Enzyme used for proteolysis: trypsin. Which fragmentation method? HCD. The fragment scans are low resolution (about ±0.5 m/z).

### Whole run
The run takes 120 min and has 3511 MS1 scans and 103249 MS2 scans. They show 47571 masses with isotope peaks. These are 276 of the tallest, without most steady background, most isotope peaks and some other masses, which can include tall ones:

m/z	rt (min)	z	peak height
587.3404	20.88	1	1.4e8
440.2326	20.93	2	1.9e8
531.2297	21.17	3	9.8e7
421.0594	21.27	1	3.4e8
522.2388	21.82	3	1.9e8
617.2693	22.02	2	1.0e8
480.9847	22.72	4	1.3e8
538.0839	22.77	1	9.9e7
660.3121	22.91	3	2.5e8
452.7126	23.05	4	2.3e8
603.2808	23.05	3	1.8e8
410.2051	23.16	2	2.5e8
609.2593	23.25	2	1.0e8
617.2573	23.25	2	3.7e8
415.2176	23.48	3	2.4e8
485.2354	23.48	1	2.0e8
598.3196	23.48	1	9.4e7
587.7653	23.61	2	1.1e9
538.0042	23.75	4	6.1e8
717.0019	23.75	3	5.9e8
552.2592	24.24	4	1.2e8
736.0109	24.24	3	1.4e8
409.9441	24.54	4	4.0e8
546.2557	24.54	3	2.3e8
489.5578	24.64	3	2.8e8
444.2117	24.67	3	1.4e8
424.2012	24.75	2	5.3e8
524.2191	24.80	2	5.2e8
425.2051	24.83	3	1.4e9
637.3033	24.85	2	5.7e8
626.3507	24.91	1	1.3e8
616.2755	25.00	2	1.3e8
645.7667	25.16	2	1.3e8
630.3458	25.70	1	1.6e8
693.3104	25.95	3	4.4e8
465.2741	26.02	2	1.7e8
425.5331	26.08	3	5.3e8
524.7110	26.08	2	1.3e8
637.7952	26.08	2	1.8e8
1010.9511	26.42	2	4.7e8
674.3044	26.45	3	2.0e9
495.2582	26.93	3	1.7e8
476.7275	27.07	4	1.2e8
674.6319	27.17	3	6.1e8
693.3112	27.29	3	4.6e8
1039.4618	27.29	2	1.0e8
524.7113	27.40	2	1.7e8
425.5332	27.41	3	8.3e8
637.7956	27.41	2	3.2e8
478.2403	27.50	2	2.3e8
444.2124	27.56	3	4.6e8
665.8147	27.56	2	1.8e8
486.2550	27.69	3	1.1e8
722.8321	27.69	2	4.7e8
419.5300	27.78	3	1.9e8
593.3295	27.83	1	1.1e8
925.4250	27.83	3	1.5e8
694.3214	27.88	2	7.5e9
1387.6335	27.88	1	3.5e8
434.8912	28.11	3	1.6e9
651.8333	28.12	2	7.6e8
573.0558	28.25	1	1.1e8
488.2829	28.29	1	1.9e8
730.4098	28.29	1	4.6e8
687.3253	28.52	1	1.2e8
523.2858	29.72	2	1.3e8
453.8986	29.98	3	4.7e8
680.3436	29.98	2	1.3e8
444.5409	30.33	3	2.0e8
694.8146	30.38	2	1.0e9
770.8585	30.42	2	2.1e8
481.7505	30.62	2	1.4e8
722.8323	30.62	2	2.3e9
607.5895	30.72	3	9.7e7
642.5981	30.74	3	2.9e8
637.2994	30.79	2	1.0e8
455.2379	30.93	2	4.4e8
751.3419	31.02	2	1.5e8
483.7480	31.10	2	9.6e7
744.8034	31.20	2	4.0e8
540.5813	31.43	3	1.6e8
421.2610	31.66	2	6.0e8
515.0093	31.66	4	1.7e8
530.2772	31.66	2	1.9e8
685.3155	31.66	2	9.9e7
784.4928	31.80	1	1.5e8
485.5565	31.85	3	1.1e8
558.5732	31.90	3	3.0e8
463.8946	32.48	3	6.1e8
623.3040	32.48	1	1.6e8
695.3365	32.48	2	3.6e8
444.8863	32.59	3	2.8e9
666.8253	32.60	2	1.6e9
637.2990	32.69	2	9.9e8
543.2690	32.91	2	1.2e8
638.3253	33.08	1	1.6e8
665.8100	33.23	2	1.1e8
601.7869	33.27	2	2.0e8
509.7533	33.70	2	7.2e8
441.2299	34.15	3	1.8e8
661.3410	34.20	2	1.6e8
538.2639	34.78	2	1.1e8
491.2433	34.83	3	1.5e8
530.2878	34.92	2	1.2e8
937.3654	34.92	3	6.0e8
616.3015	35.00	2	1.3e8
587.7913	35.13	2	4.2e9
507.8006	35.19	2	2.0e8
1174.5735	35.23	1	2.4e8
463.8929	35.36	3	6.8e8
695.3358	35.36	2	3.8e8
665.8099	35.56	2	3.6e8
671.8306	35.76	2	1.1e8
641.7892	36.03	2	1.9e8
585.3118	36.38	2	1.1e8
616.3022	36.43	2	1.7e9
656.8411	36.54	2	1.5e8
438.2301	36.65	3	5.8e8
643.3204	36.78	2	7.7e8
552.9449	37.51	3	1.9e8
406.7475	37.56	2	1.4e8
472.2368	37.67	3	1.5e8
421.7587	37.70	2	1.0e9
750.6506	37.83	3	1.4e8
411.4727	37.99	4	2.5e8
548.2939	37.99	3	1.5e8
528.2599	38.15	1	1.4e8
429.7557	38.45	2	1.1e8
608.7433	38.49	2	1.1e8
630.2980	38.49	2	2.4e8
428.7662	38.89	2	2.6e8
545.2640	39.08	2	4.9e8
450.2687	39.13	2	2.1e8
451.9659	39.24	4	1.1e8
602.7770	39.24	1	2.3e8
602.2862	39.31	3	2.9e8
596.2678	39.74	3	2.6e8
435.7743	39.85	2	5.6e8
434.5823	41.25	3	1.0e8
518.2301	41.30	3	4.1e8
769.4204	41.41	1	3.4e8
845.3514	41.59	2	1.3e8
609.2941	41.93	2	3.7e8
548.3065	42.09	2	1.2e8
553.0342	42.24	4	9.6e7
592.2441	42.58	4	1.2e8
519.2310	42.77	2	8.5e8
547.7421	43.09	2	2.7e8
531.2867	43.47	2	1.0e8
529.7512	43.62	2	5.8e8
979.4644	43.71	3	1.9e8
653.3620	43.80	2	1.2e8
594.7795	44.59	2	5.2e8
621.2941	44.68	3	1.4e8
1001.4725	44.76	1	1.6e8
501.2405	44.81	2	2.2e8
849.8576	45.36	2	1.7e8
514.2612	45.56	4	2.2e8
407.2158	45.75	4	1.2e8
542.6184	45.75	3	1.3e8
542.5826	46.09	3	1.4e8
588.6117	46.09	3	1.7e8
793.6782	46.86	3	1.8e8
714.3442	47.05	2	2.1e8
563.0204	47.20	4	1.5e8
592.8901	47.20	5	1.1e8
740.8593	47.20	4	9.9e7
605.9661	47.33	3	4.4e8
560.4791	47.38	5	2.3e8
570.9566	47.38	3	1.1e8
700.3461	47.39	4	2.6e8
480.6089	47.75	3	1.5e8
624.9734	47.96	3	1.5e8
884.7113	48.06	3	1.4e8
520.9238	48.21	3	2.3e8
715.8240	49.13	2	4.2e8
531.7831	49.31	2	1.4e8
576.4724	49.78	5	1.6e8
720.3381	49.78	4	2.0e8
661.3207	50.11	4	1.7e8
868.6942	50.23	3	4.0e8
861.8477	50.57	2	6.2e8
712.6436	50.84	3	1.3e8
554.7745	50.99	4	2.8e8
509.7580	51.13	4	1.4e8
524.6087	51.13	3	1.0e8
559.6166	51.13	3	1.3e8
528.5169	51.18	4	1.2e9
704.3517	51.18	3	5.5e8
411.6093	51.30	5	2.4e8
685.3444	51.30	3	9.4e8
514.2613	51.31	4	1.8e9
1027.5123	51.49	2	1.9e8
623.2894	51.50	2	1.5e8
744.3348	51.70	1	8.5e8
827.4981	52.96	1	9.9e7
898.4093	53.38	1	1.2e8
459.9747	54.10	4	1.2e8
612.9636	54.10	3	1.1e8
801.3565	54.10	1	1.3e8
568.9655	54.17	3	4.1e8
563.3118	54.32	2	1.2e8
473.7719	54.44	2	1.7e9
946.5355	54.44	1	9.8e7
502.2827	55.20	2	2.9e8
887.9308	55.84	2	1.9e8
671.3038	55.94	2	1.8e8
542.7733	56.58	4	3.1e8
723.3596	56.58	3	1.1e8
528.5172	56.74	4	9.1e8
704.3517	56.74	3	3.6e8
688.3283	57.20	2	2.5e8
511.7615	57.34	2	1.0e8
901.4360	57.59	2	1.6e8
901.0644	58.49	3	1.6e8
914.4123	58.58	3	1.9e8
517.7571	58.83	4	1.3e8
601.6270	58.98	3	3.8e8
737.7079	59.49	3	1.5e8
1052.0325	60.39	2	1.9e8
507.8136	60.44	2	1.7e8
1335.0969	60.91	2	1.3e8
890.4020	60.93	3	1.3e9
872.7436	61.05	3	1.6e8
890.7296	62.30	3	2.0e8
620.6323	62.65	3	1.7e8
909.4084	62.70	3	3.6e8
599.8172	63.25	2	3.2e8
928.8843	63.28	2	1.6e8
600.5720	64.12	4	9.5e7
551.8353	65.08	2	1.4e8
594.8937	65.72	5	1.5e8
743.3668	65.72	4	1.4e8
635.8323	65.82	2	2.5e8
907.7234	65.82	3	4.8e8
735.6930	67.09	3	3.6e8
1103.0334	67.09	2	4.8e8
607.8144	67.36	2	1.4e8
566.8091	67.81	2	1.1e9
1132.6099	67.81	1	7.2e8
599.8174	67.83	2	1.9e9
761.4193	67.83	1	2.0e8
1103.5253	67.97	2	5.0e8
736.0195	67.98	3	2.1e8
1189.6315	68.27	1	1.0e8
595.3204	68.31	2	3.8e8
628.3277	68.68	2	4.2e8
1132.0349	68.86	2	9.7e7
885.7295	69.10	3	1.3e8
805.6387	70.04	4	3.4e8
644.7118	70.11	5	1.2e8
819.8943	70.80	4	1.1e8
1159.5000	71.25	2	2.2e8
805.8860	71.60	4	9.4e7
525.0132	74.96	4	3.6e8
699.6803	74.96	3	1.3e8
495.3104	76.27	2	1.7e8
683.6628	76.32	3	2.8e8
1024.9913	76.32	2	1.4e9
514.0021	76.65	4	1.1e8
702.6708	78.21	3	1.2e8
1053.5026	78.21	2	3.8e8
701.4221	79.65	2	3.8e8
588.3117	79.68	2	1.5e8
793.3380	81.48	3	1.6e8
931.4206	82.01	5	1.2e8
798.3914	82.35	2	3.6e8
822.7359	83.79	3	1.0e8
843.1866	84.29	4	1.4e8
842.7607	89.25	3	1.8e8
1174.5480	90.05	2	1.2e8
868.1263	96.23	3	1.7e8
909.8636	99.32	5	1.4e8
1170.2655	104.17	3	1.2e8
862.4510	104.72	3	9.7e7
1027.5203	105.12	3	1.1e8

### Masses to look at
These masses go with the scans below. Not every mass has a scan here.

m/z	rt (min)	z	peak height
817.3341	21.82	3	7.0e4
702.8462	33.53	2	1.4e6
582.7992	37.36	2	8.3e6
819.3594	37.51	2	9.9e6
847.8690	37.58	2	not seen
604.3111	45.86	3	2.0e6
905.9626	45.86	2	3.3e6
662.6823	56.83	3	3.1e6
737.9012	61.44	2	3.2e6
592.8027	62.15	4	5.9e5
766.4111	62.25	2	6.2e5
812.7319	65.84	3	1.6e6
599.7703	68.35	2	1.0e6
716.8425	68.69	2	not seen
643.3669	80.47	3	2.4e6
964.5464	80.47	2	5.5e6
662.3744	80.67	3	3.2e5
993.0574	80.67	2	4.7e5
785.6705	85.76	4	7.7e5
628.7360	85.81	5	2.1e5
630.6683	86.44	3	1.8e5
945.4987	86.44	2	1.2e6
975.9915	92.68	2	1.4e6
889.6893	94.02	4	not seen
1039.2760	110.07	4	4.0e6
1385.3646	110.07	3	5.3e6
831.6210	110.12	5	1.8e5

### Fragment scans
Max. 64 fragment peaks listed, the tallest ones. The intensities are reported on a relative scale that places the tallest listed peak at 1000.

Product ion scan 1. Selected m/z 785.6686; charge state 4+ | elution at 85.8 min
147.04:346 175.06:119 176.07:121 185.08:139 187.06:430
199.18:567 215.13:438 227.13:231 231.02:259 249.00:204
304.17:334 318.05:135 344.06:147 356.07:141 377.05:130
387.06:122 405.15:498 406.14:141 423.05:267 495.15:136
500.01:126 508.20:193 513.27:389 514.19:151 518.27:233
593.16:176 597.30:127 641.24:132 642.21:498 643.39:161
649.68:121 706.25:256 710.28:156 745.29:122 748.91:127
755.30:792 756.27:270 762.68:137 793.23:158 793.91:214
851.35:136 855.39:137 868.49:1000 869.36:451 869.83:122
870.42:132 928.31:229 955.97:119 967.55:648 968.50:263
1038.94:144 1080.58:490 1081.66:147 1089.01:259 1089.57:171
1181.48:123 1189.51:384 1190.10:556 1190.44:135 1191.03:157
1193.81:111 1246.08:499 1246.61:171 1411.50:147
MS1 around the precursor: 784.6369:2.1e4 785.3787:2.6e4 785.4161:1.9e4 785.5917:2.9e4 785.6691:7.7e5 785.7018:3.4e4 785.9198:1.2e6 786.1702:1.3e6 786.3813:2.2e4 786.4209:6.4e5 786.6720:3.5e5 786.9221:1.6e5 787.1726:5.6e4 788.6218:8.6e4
Candidate: SSFTILLSNTETHEEKEILVLLEHQTK
Match confidence: 99%
Peak assignments:
868.49 → y7
755.30 → y6
967.55 → y8
1190.10 → y20++
1246.08 → y21++
405.15 → b4-H2O
642.21 → y5
1080.58 → y9
869.36 → y7 M+1
513.27 → y4
147.04 → y1
756.27 → y6 M+1
423.05 → b4
968.50 → y8 M+1
1089.01 → y18++
518.27 → b5-H2O
508.20 → a5
643.39 → y5 M+1
514.19 → y4 M+1
1081.66 → y9 M+1
1038.94 → y17++
406.14 → b4-H2O M+1
855.39 → y14++
495.15 → y4-H2O
597.30 → y10++ or b11++
649.68 → y16+++ or b17+++
175.06 → b2
1193.81 → y10

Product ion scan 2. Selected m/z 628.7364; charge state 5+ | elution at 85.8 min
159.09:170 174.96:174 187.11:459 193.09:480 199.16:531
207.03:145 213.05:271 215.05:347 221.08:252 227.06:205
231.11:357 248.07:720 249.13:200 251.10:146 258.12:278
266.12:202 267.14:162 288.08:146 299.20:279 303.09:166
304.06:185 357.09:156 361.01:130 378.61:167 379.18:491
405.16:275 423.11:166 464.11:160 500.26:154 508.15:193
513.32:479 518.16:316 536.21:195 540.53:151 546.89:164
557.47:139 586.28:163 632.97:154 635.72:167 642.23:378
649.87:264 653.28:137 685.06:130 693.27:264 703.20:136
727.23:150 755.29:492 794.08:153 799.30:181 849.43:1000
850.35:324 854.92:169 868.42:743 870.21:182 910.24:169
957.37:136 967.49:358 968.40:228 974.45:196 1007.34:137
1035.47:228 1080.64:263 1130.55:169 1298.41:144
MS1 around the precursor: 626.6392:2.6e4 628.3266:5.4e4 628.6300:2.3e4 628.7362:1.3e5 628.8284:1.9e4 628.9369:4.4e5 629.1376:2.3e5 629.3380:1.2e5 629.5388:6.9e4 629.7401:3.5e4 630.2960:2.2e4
Same neutral mass as scan 1, in a different charge state and at about the same time. The peaks in common include scan 1's b4, y4, y5, y6, y7, y8, y9 and y14++.
Candidate: SSFTILLSNTETHEEKEILVLLEHQTK
Match confidence: 99%
Peak assignments:
849.43 → b8
868.42 → y7
248.07 → y2
755.29 → y6
513.32 → y4
642.23 → y5
967.49 → y8
231.11 → y2-NH3
850.35 → b8 M+1
518.16 → b5-H2O
405.16 → b4-H2O
649.87 → y16+++ or b17+++
1080.64 → y9
968.40 → y8 M+1
974.45 → y16++ or b17++
536.21 → b5
304.06 → b3-H2O
174.96 → b2
854.92 → y14++
423.11 → b4

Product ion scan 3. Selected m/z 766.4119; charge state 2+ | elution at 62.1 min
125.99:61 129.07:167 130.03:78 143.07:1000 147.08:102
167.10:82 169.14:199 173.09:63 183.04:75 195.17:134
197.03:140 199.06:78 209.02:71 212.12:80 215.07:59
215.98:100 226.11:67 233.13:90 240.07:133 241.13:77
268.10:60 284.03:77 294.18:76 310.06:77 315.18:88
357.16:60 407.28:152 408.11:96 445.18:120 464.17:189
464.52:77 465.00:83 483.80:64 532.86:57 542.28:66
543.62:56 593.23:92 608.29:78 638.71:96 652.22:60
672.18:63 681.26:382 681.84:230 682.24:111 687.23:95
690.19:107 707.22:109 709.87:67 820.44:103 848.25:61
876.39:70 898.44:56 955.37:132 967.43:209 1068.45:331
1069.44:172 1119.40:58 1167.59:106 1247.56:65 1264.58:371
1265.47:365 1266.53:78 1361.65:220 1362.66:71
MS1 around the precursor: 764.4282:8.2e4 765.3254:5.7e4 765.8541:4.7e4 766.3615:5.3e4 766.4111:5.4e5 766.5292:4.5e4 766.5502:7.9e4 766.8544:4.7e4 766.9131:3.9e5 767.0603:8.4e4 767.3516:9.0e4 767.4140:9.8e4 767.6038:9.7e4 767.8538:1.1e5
Candidate: (cam)-IPPVTFINEGPYK
Match confidence: 80%
Peak assignments:
143.07 → a1
681.26 → y12++
1264.58 → y11
1265.47 → y11 M+1
1068.45 → y9
1361.65 → y12
967.43 → y8
464.17 → y4 or b4
1069.44 → y9 M+1
129.07 → y1-H2O
407.28 → y3
240.07 → a2
707.22 → y6
690.19 → y6-NH3
1167.59 → y10
820.44 → y7
147.08 → y1
593.23 → y5
310.06 → y2
1362.66 → y12 M+1
1247.56 → y11-NH3
268.10 → b2

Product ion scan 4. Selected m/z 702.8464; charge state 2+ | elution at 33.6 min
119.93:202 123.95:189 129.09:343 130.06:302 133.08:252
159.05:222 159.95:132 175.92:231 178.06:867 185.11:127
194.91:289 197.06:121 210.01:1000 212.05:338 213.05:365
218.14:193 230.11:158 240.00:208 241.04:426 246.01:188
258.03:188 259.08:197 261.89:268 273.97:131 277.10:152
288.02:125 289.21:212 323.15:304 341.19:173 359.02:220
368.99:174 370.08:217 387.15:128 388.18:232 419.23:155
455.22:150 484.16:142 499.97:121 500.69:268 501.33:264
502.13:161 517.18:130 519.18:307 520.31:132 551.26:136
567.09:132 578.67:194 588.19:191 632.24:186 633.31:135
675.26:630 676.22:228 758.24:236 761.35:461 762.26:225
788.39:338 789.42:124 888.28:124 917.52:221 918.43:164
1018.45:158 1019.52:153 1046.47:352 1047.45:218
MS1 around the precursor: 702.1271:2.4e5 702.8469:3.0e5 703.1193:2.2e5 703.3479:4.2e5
Candidate: ETQEEISAEVAAK
Match confidence: 99%
Peak assignments:
675.26 → y7
213.05 → b2-H2O
1046.47 → y10
129.09 → y1-H2O
788.39 → y8
388.18 → y4
676.22 → y7 M+1
917.52 → y9
359.02 → b3
1047.45 → y10 M+1
289.21 → y3
218.14 → y2
588.19 → y6
918.43 → y9 M+1
517.18 → y5
888.28 → b8
789.42 → y8 M+1

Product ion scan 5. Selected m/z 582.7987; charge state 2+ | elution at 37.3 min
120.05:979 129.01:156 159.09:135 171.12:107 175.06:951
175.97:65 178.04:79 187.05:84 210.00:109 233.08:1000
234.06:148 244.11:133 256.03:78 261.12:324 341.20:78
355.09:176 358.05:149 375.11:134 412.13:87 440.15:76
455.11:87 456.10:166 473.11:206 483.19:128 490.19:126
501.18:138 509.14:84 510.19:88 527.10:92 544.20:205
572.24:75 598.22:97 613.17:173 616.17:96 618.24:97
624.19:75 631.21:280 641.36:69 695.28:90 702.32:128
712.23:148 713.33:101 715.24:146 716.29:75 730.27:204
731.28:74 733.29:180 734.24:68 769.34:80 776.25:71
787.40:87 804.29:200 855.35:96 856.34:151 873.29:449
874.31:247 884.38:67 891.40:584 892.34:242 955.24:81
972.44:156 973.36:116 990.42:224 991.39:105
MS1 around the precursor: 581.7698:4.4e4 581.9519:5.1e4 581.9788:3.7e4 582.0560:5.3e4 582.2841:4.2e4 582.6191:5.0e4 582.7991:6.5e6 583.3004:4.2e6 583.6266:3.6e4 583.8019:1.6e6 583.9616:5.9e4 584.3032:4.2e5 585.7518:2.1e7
Candidate: FINDKDASVVG
Match confidence: 99%
Peak assignments:
233.08 → a2
175.06 → y2
891.40 → b8
873.29 → b8-H2O
261.12 → b2
892.34 → b8 M+1
990.42 → b9
473.11 → b4-NH3
804.29 → b7
733.29 → b6
972.44 → b9-H2O
358.05 → b3-NH3
715.24 → b6-H2O
375.11 → b3
490.19 → b4
973.36 → b9-H2O M+1
991.39 → b9 M+1
618.24 → b5
787.40 → b7-NH3
256.03 → y3-H2O
776.25 → a7
734.24 → b6 M+1

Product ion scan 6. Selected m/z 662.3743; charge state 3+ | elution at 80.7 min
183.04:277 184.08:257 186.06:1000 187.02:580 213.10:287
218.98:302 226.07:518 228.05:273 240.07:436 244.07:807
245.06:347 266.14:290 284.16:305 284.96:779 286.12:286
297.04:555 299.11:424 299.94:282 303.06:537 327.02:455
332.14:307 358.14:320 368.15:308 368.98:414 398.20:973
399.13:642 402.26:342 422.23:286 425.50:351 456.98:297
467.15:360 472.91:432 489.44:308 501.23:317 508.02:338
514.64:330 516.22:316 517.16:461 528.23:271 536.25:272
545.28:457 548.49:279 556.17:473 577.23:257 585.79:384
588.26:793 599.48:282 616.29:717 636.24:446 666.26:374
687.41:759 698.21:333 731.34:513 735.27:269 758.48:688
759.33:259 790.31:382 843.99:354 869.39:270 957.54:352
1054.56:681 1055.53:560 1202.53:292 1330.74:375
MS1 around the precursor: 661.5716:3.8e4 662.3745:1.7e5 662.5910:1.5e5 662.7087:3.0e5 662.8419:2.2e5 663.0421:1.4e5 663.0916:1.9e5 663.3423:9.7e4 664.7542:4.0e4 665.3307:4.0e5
Candidate: (cam)-AGVLFAVTDPAQAVVSVGVK
Match confidence: 75%
Peak assignments:
186.06 → b2
398.20 → b4
588.26 → y6
687.41 → y7
616.29 → b6
758.48 → y8
1054.56 → y11
1055.53 → y11 M+1
303.06 → y3
545.28 → b5
636.24 → y13++
585.79 → y12++
957.54 → y10
402.26 → y4
514.64 → b10++
228.05 → y2-H2O
528.23 → y11++ or b5-NH3
869.39 → y9-NH3
759.33 → y8 M+1

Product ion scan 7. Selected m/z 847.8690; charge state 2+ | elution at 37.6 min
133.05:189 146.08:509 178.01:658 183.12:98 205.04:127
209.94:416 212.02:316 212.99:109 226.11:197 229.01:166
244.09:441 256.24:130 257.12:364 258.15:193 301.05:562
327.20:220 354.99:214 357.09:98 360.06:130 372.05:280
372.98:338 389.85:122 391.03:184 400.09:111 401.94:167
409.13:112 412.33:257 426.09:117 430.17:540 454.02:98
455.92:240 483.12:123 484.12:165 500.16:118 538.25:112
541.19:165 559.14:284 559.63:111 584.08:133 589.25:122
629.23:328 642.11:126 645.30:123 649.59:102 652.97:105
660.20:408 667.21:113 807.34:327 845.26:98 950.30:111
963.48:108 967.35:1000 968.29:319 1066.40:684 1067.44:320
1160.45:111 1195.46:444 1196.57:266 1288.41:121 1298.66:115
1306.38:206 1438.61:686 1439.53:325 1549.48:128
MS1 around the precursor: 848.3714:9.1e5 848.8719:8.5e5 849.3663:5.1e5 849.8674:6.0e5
Candidate: (cam)-AQDQEVC(cam)FTEEGPK
Match confidence: 60%
Peak assignments:
967.35 → y8
1438.61 → y12
1066.40 → y9
301.05 → y3
430.17 → y4
1195.46 → y10
244.09 → y2
660.20 → y6
257.12 → b2
629.23 → b5
807.34 → y7
1439.53 → y12 M+1
1067.44 → y9 M+1
968.29 → y8 M+1
559.14 → y5
372.05 → b3
1196.57 → y10 M+1
354.99 → b3-NH3
226.11 → y2-H2O
229.01 → a2
541.19 → y5-H2O
484.12 → y8++
483.12 → b4-NH3
589.25 → y10-H2O++
500.16 → b4
950.30 → y8-NH3

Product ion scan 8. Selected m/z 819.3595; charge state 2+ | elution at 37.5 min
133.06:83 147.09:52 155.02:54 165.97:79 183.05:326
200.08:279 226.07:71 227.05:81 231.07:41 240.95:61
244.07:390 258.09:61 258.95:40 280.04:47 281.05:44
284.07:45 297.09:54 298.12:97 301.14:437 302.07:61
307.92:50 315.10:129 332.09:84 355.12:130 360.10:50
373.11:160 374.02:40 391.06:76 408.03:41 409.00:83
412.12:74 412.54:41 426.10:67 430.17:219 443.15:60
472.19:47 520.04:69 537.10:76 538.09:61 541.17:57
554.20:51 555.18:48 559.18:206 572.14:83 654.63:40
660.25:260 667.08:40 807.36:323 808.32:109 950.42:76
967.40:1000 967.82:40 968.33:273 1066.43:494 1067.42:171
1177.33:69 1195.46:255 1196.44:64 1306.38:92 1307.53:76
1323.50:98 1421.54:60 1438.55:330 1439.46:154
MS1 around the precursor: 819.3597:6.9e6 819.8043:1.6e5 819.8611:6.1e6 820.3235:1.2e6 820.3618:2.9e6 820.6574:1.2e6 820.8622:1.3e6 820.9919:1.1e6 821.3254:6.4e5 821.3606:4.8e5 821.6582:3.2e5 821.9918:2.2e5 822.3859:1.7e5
Candidate: AQDQEVC(cam)FTEEGPK
Match confidence: 99%
Peak assignments:
967.40 → y8
1066.43 → y9
301.14 → y3
244.07 → y2
1438.55 → y12
183.05 → b2-NH3
807.36 → y7
200.08 → b2
660.25 → y6
1195.46 → y10
430.17 → y4
559.18 → y5
1067.42 → y9 M+1
1439.46 → y12 M+1
315.10 → b3
808.32 → y7 M+1
1323.50 → y11
298.12 → b3-NH3
572.14 → b5
227.05 → y2-NH3
412.12 → y4-H2O
226.07 → y2-H2O
426.10 → b4-NH3
1196.44 → y10 M+1
1421.54 → y12-NH3
443.15 → b4
541.17 → y5-H2O
297.09 → b3-H2O
147.09 → y1
554.20 → b5-H2O
284.07 → y3-NH3

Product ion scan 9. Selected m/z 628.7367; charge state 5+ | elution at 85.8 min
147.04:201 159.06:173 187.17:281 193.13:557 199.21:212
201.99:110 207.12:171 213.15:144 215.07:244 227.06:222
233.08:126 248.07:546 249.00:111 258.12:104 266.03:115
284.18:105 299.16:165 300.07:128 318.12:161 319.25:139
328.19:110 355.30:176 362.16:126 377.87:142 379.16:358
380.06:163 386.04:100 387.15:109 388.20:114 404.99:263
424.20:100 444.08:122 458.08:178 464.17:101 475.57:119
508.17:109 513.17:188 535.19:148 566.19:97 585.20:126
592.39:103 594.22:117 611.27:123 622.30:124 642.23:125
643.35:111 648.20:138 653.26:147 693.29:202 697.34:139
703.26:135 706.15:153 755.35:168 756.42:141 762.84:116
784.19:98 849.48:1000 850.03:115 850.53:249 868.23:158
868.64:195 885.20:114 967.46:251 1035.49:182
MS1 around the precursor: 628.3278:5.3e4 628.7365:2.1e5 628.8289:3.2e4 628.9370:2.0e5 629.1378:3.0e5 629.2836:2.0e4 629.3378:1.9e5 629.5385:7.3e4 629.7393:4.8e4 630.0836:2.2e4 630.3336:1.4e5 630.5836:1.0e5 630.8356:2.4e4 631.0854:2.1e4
Same precursor as scan 2 and at about the same time. Shared peaks include scan 2's b8, y2, y4, y5, y6 and y8.
Candidate: SSFTILLSNTETHEEKEILVLLEHQTK
Match confidence: 90%
Peak assignments:
849.48 → b8
248.07 → y2
967.46 → y8
147.04 → y1
513.17 → y4
755.35 → y6
642.23 → y5
508.17 → a5

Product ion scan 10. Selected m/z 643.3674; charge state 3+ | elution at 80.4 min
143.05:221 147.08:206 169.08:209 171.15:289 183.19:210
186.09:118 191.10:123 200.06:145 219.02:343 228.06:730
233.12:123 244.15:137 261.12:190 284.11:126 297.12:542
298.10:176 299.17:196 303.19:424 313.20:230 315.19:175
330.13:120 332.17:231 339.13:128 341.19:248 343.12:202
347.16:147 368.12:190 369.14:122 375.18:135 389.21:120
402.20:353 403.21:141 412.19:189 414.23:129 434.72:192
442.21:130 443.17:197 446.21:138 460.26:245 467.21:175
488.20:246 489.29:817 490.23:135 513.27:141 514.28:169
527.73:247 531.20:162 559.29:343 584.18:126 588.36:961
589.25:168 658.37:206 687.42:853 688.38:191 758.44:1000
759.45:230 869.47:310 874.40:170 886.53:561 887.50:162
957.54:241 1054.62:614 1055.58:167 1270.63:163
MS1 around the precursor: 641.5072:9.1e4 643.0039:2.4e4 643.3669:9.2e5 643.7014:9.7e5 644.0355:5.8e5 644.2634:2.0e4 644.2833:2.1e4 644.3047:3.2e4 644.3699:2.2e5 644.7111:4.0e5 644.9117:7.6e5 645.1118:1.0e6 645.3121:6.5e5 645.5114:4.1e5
Candidate: AGVLFAVTDPAQAVVSVGVK
Match confidence: 99%
Peak assignments:
758.44 → y8
588.36 → y6
687.42 → y7
489.29 → y5
228.06 → b3
1054.62 → y11
886.53 → y9
303.19 → y3
402.20 → y4
559.29 → b6
869.47 → y9-NH3
341.19 → b4
527.73 → y11++
488.20 → b5
460.26 → a5
957.54 → y10
313.20 → a4
658.37 → b7
147.08 → y1
688.38 → y7 M+1
874.40 → b9
589.25 → y6 M+1
1055.58 → y11 M+1
1270.63 → y13
887.50 → y9 M+1
200.06 → a3
490.23 → y5 M+1

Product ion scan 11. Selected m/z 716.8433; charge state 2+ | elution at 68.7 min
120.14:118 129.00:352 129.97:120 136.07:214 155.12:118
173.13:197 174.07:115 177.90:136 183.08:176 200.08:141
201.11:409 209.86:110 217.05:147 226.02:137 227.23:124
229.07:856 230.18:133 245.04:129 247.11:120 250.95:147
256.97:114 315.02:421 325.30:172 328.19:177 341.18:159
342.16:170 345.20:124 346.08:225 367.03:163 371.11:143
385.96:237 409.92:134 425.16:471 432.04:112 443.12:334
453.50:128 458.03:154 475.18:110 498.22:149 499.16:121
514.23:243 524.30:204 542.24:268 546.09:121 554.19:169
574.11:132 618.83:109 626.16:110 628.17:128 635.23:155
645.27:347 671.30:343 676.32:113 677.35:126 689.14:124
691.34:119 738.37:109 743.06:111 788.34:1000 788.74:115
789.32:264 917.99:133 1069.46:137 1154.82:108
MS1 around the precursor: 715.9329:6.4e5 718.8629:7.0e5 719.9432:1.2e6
Candidate: AENAC(cam)VPPFTVEV
Match confidence: 99%
Peak assignments:
788.34 → y7
229.07 → y2-H2O
315.02 → b3
201.11 → b2
645.27 → b6
385.96 → b4
346.08 → y3
173.13 → a2
328.19 → y3-H2O
183.08 → b2-H2O
1069.46 → b10-H2O
628.17 → b6-NH3
546.09 → b5
247.11 → y2
691.34 → y6
120.14 → F immonium

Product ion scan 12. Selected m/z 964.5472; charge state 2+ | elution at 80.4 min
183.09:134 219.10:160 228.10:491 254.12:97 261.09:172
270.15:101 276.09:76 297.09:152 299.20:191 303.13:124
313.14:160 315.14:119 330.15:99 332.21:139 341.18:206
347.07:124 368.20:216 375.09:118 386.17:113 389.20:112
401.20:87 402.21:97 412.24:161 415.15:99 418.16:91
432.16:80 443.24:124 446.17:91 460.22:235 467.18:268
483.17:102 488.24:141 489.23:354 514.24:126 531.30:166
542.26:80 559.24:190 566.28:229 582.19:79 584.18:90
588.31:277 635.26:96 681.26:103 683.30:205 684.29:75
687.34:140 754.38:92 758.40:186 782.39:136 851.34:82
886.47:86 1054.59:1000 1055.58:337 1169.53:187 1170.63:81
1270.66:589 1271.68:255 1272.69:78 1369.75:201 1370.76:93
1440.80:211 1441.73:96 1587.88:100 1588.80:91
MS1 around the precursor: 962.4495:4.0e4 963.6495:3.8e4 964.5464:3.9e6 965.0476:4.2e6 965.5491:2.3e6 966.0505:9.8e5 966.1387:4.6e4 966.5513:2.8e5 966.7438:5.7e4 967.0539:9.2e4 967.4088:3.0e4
Same neutral mass as scan 10, at another charge and at about the same time. Shared peaks include that scan's y4, y5, y6, y7, y8, y9, y11 and y13.
Candidate: AGVLFAVTDPAQAVVSVGVK
Match confidence: 99%
Peak assignments:
1054.59 → y11
1270.66 → y13
228.10 → b3
489.23 → y5
1055.58 → y11 M+1
588.31 → y6
1271.68 → y13 M+1
460.22 → a5
1440.80 → y15
341.18 → b4
1369.75 → y14
559.24 → b6
1169.53 → y12
758.40 → y8
531.30 → a6
313.14 → a4
488.24 → b5
687.34 → y7
303.13 → y3
1587.88 → y16
402.21 → y4
1441.73 → y15 M+1
1370.76 → y14 M+1
1588.80 → y16 M+1
886.47 → y9
542.26 → b6-NH3

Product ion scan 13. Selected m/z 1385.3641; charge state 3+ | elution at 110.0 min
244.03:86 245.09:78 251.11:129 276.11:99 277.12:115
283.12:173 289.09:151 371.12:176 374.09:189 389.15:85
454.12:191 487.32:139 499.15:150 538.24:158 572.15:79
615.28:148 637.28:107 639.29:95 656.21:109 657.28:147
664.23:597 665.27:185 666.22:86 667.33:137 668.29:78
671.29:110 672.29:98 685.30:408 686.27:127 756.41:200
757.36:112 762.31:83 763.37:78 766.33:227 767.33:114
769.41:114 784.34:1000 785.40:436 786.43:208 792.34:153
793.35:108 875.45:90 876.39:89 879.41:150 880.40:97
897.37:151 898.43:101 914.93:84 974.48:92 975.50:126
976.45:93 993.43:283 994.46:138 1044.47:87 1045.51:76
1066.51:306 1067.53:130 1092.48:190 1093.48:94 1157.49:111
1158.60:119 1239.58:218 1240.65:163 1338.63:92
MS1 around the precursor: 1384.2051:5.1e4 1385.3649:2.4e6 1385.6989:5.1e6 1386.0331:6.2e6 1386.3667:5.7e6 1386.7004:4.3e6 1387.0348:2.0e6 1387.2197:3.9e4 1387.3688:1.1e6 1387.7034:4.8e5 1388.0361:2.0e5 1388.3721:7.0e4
Candidate: LHTDAFVPGQPFELQFLVLENEYQVFVNSKPIC(cam)QF
Match confidence: 90%
Peak assignments:
784.34 → b7
664.23 → y5
785.40 → b7 M+1
685.30 → b6
1066.51 → b10
993.43 → y8
766.33 → b7-H2O
1239.58 → y10
454.12 → y3
1092.48 → y9
665.27 → y5 M+1
1240.65 → y10 M+1
538.24 → b5
792.34 → y6
879.41 → y7
657.28 → a6
994.46 → y8 M+1
667.33 → b6-H2O
1067.53 → b10 M+1
251.11 → b2
686.27 → b6 M+1
277.12 → y2-NH3
767.33 → b7-H2O M+1
276.11 → y2-H2O
880.40 → y7 M+1
1093.48 → y9 M+1
1338.63 → y11
668.29 → b6-H2O M+1

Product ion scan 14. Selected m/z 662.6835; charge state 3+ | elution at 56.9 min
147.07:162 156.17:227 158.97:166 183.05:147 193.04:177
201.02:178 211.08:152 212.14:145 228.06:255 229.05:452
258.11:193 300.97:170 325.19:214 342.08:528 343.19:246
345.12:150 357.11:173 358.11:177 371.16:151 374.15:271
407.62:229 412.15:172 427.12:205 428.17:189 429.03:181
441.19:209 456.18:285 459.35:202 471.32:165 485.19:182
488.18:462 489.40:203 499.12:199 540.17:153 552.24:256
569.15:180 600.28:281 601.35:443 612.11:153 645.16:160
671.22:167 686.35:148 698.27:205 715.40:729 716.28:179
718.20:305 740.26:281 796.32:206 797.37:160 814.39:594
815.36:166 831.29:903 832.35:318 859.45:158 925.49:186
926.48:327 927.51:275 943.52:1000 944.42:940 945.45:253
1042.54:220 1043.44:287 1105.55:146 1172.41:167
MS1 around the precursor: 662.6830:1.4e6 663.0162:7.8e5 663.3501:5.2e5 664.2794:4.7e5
Candidate: IKENDAC(cam)LVEVNLNNIK
Match confidence: 99%
Peak assignments:
943.52 → y8
831.29 → b7
715.40 → y6
814.39 → y7
488.18 → y4
601.35 → y5
926.48 → y8-NH3 or b8-H2O
832.35 → b7 M+1
1043.44 → b9
600.28 → b5
374.15 → y3
1042.54 → y9
925.49 → y8-H2O
485.19 → b4
716.28 → y6 M+1
671.22 → b6
815.36 → y7 M+1
147.07 → y1
371.16 → b3

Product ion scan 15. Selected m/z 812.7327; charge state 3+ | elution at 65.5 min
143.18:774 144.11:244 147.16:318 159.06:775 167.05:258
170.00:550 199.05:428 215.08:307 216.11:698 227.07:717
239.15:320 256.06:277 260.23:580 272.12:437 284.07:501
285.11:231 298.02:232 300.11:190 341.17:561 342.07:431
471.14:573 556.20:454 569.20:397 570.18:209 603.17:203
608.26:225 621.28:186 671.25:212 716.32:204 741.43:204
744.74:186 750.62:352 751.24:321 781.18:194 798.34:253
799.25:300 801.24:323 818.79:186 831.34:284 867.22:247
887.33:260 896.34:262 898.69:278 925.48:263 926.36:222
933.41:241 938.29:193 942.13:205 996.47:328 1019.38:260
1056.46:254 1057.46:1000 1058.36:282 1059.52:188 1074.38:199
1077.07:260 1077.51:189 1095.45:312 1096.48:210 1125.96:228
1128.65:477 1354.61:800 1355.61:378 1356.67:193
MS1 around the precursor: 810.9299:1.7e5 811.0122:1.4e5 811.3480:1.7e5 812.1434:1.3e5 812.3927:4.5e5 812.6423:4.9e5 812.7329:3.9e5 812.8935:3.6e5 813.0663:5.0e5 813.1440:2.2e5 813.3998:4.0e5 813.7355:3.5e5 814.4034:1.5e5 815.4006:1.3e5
Candidate: WPPEDEISKPEAPEDIDLDLK
Match confidence: 99%
Peak assignments:
1057.46 → y9
1354.61 → y12
159.06 → W immonium
260.23 → y2
284.07 → b2
1128.65 → y10
1355.61 → y12 M+1
147.16 → y1
831.34 → y7
1058.36 → y9 M+1
256.06 → a2
1077.07 → y19++
867.22 → b7
1125.96 → y20++
716.32 → y6
603.17 → y5

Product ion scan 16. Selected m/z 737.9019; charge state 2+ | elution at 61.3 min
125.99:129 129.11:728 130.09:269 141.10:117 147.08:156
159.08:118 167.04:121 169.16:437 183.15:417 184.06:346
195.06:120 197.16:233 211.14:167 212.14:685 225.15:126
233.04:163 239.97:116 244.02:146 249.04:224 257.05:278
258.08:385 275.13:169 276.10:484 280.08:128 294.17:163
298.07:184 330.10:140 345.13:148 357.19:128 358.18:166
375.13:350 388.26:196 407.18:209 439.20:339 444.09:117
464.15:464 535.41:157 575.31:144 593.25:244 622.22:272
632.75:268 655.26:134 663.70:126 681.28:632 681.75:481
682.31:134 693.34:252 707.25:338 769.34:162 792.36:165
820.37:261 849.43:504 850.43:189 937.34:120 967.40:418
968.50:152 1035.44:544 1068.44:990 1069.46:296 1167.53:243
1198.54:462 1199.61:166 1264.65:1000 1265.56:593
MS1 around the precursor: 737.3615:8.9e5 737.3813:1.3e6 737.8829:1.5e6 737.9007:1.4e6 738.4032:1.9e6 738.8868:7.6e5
Candidate: IPPVTFINEGPYK
Match confidence: 99%
Peak assignments:
1264.65 → y11
1068.44 → y9
129.11 → y1-H2O
681.28 → y12++
1265.56 → y11 M+1
464.15 → y4
967.40 → y8
183.15 → a2
707.25 → y6
1069.46 → y9 M+1
632.75 → y11++
820.37 → y7
593.25 → y5
1167.53 → y10
407.18 → y3 or b4
211.14 → b2
147.08 → y1
968.50 → y8 M+1
655.26 → b6
280.08 → a3

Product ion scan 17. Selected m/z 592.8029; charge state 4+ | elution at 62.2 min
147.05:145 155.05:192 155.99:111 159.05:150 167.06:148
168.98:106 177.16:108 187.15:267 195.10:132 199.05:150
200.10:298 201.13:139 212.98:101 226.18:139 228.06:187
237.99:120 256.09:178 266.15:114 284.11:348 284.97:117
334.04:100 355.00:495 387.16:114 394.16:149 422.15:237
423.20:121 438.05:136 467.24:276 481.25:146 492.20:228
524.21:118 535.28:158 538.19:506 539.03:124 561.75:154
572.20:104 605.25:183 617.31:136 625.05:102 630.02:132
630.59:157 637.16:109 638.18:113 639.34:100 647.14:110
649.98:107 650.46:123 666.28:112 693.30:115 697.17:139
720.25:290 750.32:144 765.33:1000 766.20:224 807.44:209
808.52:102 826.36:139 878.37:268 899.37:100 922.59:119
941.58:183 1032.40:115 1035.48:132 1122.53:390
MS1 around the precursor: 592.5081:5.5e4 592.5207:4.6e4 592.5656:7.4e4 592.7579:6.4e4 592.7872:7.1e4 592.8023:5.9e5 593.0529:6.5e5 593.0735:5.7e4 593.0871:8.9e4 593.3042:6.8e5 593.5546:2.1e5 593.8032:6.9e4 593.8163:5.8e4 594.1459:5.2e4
Candidate: (cam)-AVGHLDDLPGTLSDLSDLHAHK
Match confidence: 65%
Lower-ranked matches: AVGH(cam)LDDLPGTLSDLSDLHAHK [5%]
Peak assignments for the first candidate:
765.33 → b7
355.00 → y3
1122.53 → y10
284.11 → y2
200.10 → a2
720.25 → y6
878.37 → b8
422.15 → b4
492.20 → y4
766.20 → b7 M+1
807.44 → y7
228.06 → b2
605.25 → y5
535.28 → b5
561.75 → y10++
394.16 → a4
147.05 → y1
1035.48 → y9
1032.40 → b10
808.52 → y7 M+1

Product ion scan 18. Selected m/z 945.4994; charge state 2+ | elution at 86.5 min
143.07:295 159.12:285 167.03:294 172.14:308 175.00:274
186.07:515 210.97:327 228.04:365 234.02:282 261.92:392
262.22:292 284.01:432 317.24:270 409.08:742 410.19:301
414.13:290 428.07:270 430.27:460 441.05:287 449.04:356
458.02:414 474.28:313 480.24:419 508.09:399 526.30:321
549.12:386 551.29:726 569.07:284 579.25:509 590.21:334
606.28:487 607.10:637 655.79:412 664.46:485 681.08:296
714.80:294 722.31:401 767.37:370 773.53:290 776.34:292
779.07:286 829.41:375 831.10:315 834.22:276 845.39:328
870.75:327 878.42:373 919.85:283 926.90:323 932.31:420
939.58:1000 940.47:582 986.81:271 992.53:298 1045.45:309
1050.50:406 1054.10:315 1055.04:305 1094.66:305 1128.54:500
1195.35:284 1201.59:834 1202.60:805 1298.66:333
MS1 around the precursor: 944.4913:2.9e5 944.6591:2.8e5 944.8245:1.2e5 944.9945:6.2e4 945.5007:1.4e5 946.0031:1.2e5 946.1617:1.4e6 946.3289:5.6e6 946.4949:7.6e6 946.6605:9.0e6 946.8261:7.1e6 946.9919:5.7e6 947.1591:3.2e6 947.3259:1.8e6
Candidate: NFFWDIQGPANGILIGK
Match confidence: 90%
Peak assignments:
939.58 → y10
409.08 → b3
940.47 → y10 M+1
186.07 → y2-H2O
430.27 → y4
261.92 → b2
159.12 → W immonium
234.02 → a2
317.24 → y3

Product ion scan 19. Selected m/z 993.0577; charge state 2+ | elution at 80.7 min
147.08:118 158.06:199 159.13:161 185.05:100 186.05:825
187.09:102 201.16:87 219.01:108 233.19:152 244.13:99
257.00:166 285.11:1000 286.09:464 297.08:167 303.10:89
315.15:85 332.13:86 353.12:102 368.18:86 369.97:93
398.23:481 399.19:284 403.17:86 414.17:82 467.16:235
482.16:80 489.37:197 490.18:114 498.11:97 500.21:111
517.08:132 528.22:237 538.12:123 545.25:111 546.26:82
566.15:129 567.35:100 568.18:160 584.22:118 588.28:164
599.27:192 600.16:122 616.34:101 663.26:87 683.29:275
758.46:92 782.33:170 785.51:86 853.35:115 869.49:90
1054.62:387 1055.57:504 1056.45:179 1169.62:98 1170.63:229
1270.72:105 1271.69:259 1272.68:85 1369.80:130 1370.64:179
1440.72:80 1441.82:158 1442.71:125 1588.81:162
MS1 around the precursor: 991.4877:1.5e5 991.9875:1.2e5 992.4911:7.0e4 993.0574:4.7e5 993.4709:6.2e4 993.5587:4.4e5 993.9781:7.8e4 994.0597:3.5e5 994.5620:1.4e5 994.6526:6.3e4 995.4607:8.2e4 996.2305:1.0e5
Compared with scan 10, this peptide measures about 57.02 Da heavier. Recurring here: scan 10's y1, y3, y5, y6, y8, y11 and y13. Moved by the same mass: that scan's b3 to 285.11, b4 to 398.23, b5 to 545.25, b6 to 616.34.
Candidate: (cam)-AGVLFAVTDPAQAVVSVGVK
Match confidence: 75%
Peak assignments:
285.11 → b3
186.05 → b2
398.23 → b4
1054.62 → y11
158.06 → a2
489.37 → y5
588.28 → y6
1369.80 → y14
147.08 → y1
545.25 → b5
1270.72 → y13
616.34 → b6
1169.62 → y12
758.46 → y8
869.49 → y9-NH3
303.10 → y3
1440.72 → y15

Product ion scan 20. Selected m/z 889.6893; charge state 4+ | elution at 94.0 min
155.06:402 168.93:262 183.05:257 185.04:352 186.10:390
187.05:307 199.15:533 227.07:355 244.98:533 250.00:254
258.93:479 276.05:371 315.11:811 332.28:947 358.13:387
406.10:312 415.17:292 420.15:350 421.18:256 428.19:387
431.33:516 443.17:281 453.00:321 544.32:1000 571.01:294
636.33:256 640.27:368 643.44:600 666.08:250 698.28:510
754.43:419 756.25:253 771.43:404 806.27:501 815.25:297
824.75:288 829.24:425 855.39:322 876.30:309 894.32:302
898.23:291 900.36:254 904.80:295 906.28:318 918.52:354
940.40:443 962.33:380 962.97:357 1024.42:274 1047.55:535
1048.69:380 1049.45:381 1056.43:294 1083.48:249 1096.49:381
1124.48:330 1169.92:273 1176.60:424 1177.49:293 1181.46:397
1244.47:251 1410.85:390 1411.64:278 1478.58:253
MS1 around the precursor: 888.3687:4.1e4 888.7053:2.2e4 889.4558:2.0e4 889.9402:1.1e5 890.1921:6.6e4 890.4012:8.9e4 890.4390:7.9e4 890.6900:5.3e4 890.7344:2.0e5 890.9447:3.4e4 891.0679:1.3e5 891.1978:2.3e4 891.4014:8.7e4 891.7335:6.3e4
Candidate: GPSTLDELFEELDKNGDGEVSFEEFQVLVKK(cam)
Match confidence: 25%
Lower-ranked matches: GPSTLDELFEELDKNGDGEVSFEEFQVLVK(cam)K [15%]
Peak assignments for the first candidate:
544.32 → y4
332.28 → y2
643.44 → y5
1047.55 → y8
431.33 → y3
1176.60 → y9
771.43 → y6
155.06 → b2
1410.85 → y11
186.10 → y1-H2O
1048.69 → y8 M+1
918.52 → y7
906.28 → y15++
1177.49 → y9 M+1
1024.42 → b19++
1169.92 → y20++

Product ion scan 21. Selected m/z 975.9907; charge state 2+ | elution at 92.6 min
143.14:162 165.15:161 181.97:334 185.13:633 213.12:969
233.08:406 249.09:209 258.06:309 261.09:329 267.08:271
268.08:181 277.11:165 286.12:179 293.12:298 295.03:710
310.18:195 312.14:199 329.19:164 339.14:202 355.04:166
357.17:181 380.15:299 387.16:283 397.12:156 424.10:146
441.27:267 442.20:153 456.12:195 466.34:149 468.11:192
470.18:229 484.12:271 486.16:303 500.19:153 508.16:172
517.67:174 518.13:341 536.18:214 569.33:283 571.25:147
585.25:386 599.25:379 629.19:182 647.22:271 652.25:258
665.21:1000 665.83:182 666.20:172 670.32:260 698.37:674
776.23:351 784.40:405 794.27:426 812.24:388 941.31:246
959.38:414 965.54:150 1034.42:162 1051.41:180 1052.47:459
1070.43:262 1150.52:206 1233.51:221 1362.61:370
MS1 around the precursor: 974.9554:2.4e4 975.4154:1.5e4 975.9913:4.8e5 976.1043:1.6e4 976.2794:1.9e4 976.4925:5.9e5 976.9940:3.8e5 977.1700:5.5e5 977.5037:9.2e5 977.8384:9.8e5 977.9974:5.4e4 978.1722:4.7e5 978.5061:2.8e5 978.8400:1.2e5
Candidate: VLVSGLEPSTSYEFFLY
Match confidence: 99%
Peak assignments:
213.12 → b2
295.03 → y2
698.37 → b7
185.13 → a2
1052.47 → b11-H2O
1362.61 → b13
181.97 → y1
569.33 → b6
1070.43 → b11
670.32 → a7
1233.51 → b12
312.14 → b3
456.12 → b5
1051.41 → y8-H2O
277.11 → y2-H2O
442.20 → y3
965.54 → b10-H2O
571.25 → y4-H2O
424.10 → y3-H2O

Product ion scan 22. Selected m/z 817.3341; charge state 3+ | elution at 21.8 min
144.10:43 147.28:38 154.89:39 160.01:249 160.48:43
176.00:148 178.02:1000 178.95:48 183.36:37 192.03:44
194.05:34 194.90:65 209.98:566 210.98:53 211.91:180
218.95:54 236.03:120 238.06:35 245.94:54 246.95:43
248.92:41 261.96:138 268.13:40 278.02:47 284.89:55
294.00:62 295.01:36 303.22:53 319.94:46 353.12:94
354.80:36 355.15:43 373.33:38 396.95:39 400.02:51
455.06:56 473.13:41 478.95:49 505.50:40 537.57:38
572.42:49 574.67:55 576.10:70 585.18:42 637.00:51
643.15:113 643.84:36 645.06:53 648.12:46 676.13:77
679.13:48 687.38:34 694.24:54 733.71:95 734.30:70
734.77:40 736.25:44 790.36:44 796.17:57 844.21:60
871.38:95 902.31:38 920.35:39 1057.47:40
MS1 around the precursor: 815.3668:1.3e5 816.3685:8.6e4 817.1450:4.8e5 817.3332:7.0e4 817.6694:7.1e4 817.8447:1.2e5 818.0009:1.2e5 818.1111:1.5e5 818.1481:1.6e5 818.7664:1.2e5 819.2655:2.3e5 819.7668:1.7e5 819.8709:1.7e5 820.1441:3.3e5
Candidate: no reliable match

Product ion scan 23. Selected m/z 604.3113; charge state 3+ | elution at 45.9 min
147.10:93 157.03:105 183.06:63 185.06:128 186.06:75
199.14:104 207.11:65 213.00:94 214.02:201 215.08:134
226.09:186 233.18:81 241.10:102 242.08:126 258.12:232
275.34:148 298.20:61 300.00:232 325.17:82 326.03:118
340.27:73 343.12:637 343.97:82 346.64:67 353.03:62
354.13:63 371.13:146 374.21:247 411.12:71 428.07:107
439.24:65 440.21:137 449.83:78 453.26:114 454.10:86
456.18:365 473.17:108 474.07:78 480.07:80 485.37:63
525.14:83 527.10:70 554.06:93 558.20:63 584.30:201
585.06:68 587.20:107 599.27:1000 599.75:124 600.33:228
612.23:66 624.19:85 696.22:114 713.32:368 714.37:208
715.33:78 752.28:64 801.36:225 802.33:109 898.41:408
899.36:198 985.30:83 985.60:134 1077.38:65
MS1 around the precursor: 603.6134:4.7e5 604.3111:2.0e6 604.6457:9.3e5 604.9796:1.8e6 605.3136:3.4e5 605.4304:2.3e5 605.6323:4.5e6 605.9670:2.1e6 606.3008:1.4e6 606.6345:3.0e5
Candidate: (cam)-VGELQELSPSDPQVQK
Match confidence: 90%
Peak assignments:
599.27 → y5
343.12 → b3
898.41 → y8
713.32 → b6
456.18 → b4
374.21 → y3
258.12 → y2-NH3
801.36 → y7
714.37 → y6
584.30 → b5
214.02 → b2
899.36 → y8 M+1
985.60 → y9
802.33 → y7 M+1
157.03 → b1
147.10 → y1
325.17 → b3-H2O
715.33 → y6 M+1
449.83 → y8++
439.24 → b4-NH3

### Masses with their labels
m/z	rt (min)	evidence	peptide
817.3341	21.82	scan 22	unassigned
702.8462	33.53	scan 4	ETQEEISAEVAAK
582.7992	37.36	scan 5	FINDKDASVVG
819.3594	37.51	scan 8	AQDQEVC(cam)FTEEGPK
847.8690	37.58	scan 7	(cam)-AQDQEVC(cam)FTEEGPK (uncertain)
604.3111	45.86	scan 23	(cam)-VGELQELSPSDPQVQK
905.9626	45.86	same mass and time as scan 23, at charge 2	(cam)-VGELQELSPSDPQVQK
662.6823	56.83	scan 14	IKENDAC(cam)LVEVNLNNIK
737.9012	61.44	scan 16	IPPVTFINEGPYK
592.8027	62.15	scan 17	(cam)-AVGHLDDLPGTLSDLSDLHAHK (uncertain)
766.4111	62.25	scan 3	(cam)-IPPVTFINEGPYK (uncertain)
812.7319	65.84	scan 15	WPPEDEISKPEAPEDIDLDLK
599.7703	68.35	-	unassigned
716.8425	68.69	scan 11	AENAC(cam)VPPFTVEV
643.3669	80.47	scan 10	AGVLFAVTDPAQAVVSVGVK
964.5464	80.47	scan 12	AGVLFAVTDPAQAVVSVGVK
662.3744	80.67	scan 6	(cam)-AGVLFAVTDPAQAVVSVGVK (uncertain)
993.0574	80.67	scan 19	(cam)-AGVLFAVTDPAQAVVSVGVK (uncertain)
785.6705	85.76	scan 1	SSFTILLSNTETHEEKEILVLLEHQTK
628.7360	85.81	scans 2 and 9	SSFTILLSNTETHEEKEILVLLEHQTK
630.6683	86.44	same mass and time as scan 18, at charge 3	NFFWDIQGPANGILIGK
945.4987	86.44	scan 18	NFFWDIQGPANGILIGK
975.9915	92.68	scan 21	VLVSGLEPSTSYEFFLY
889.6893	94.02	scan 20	GPSTLDELFEELDKNGDGEVSFEEFQVLVKK(cam) (only a guess)
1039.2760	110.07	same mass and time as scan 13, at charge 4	LHTDAFVPGQPFELQFLVLENEYQVFVNSKPIC(cam)QF
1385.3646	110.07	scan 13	LHTDAFVPGQPFELQFLVLENEYQVFVNSKPIC(cam)QF
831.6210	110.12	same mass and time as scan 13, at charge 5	LHTDAFVPGQPFELQFLVLENEYQVFVNSKPIC(cam)QF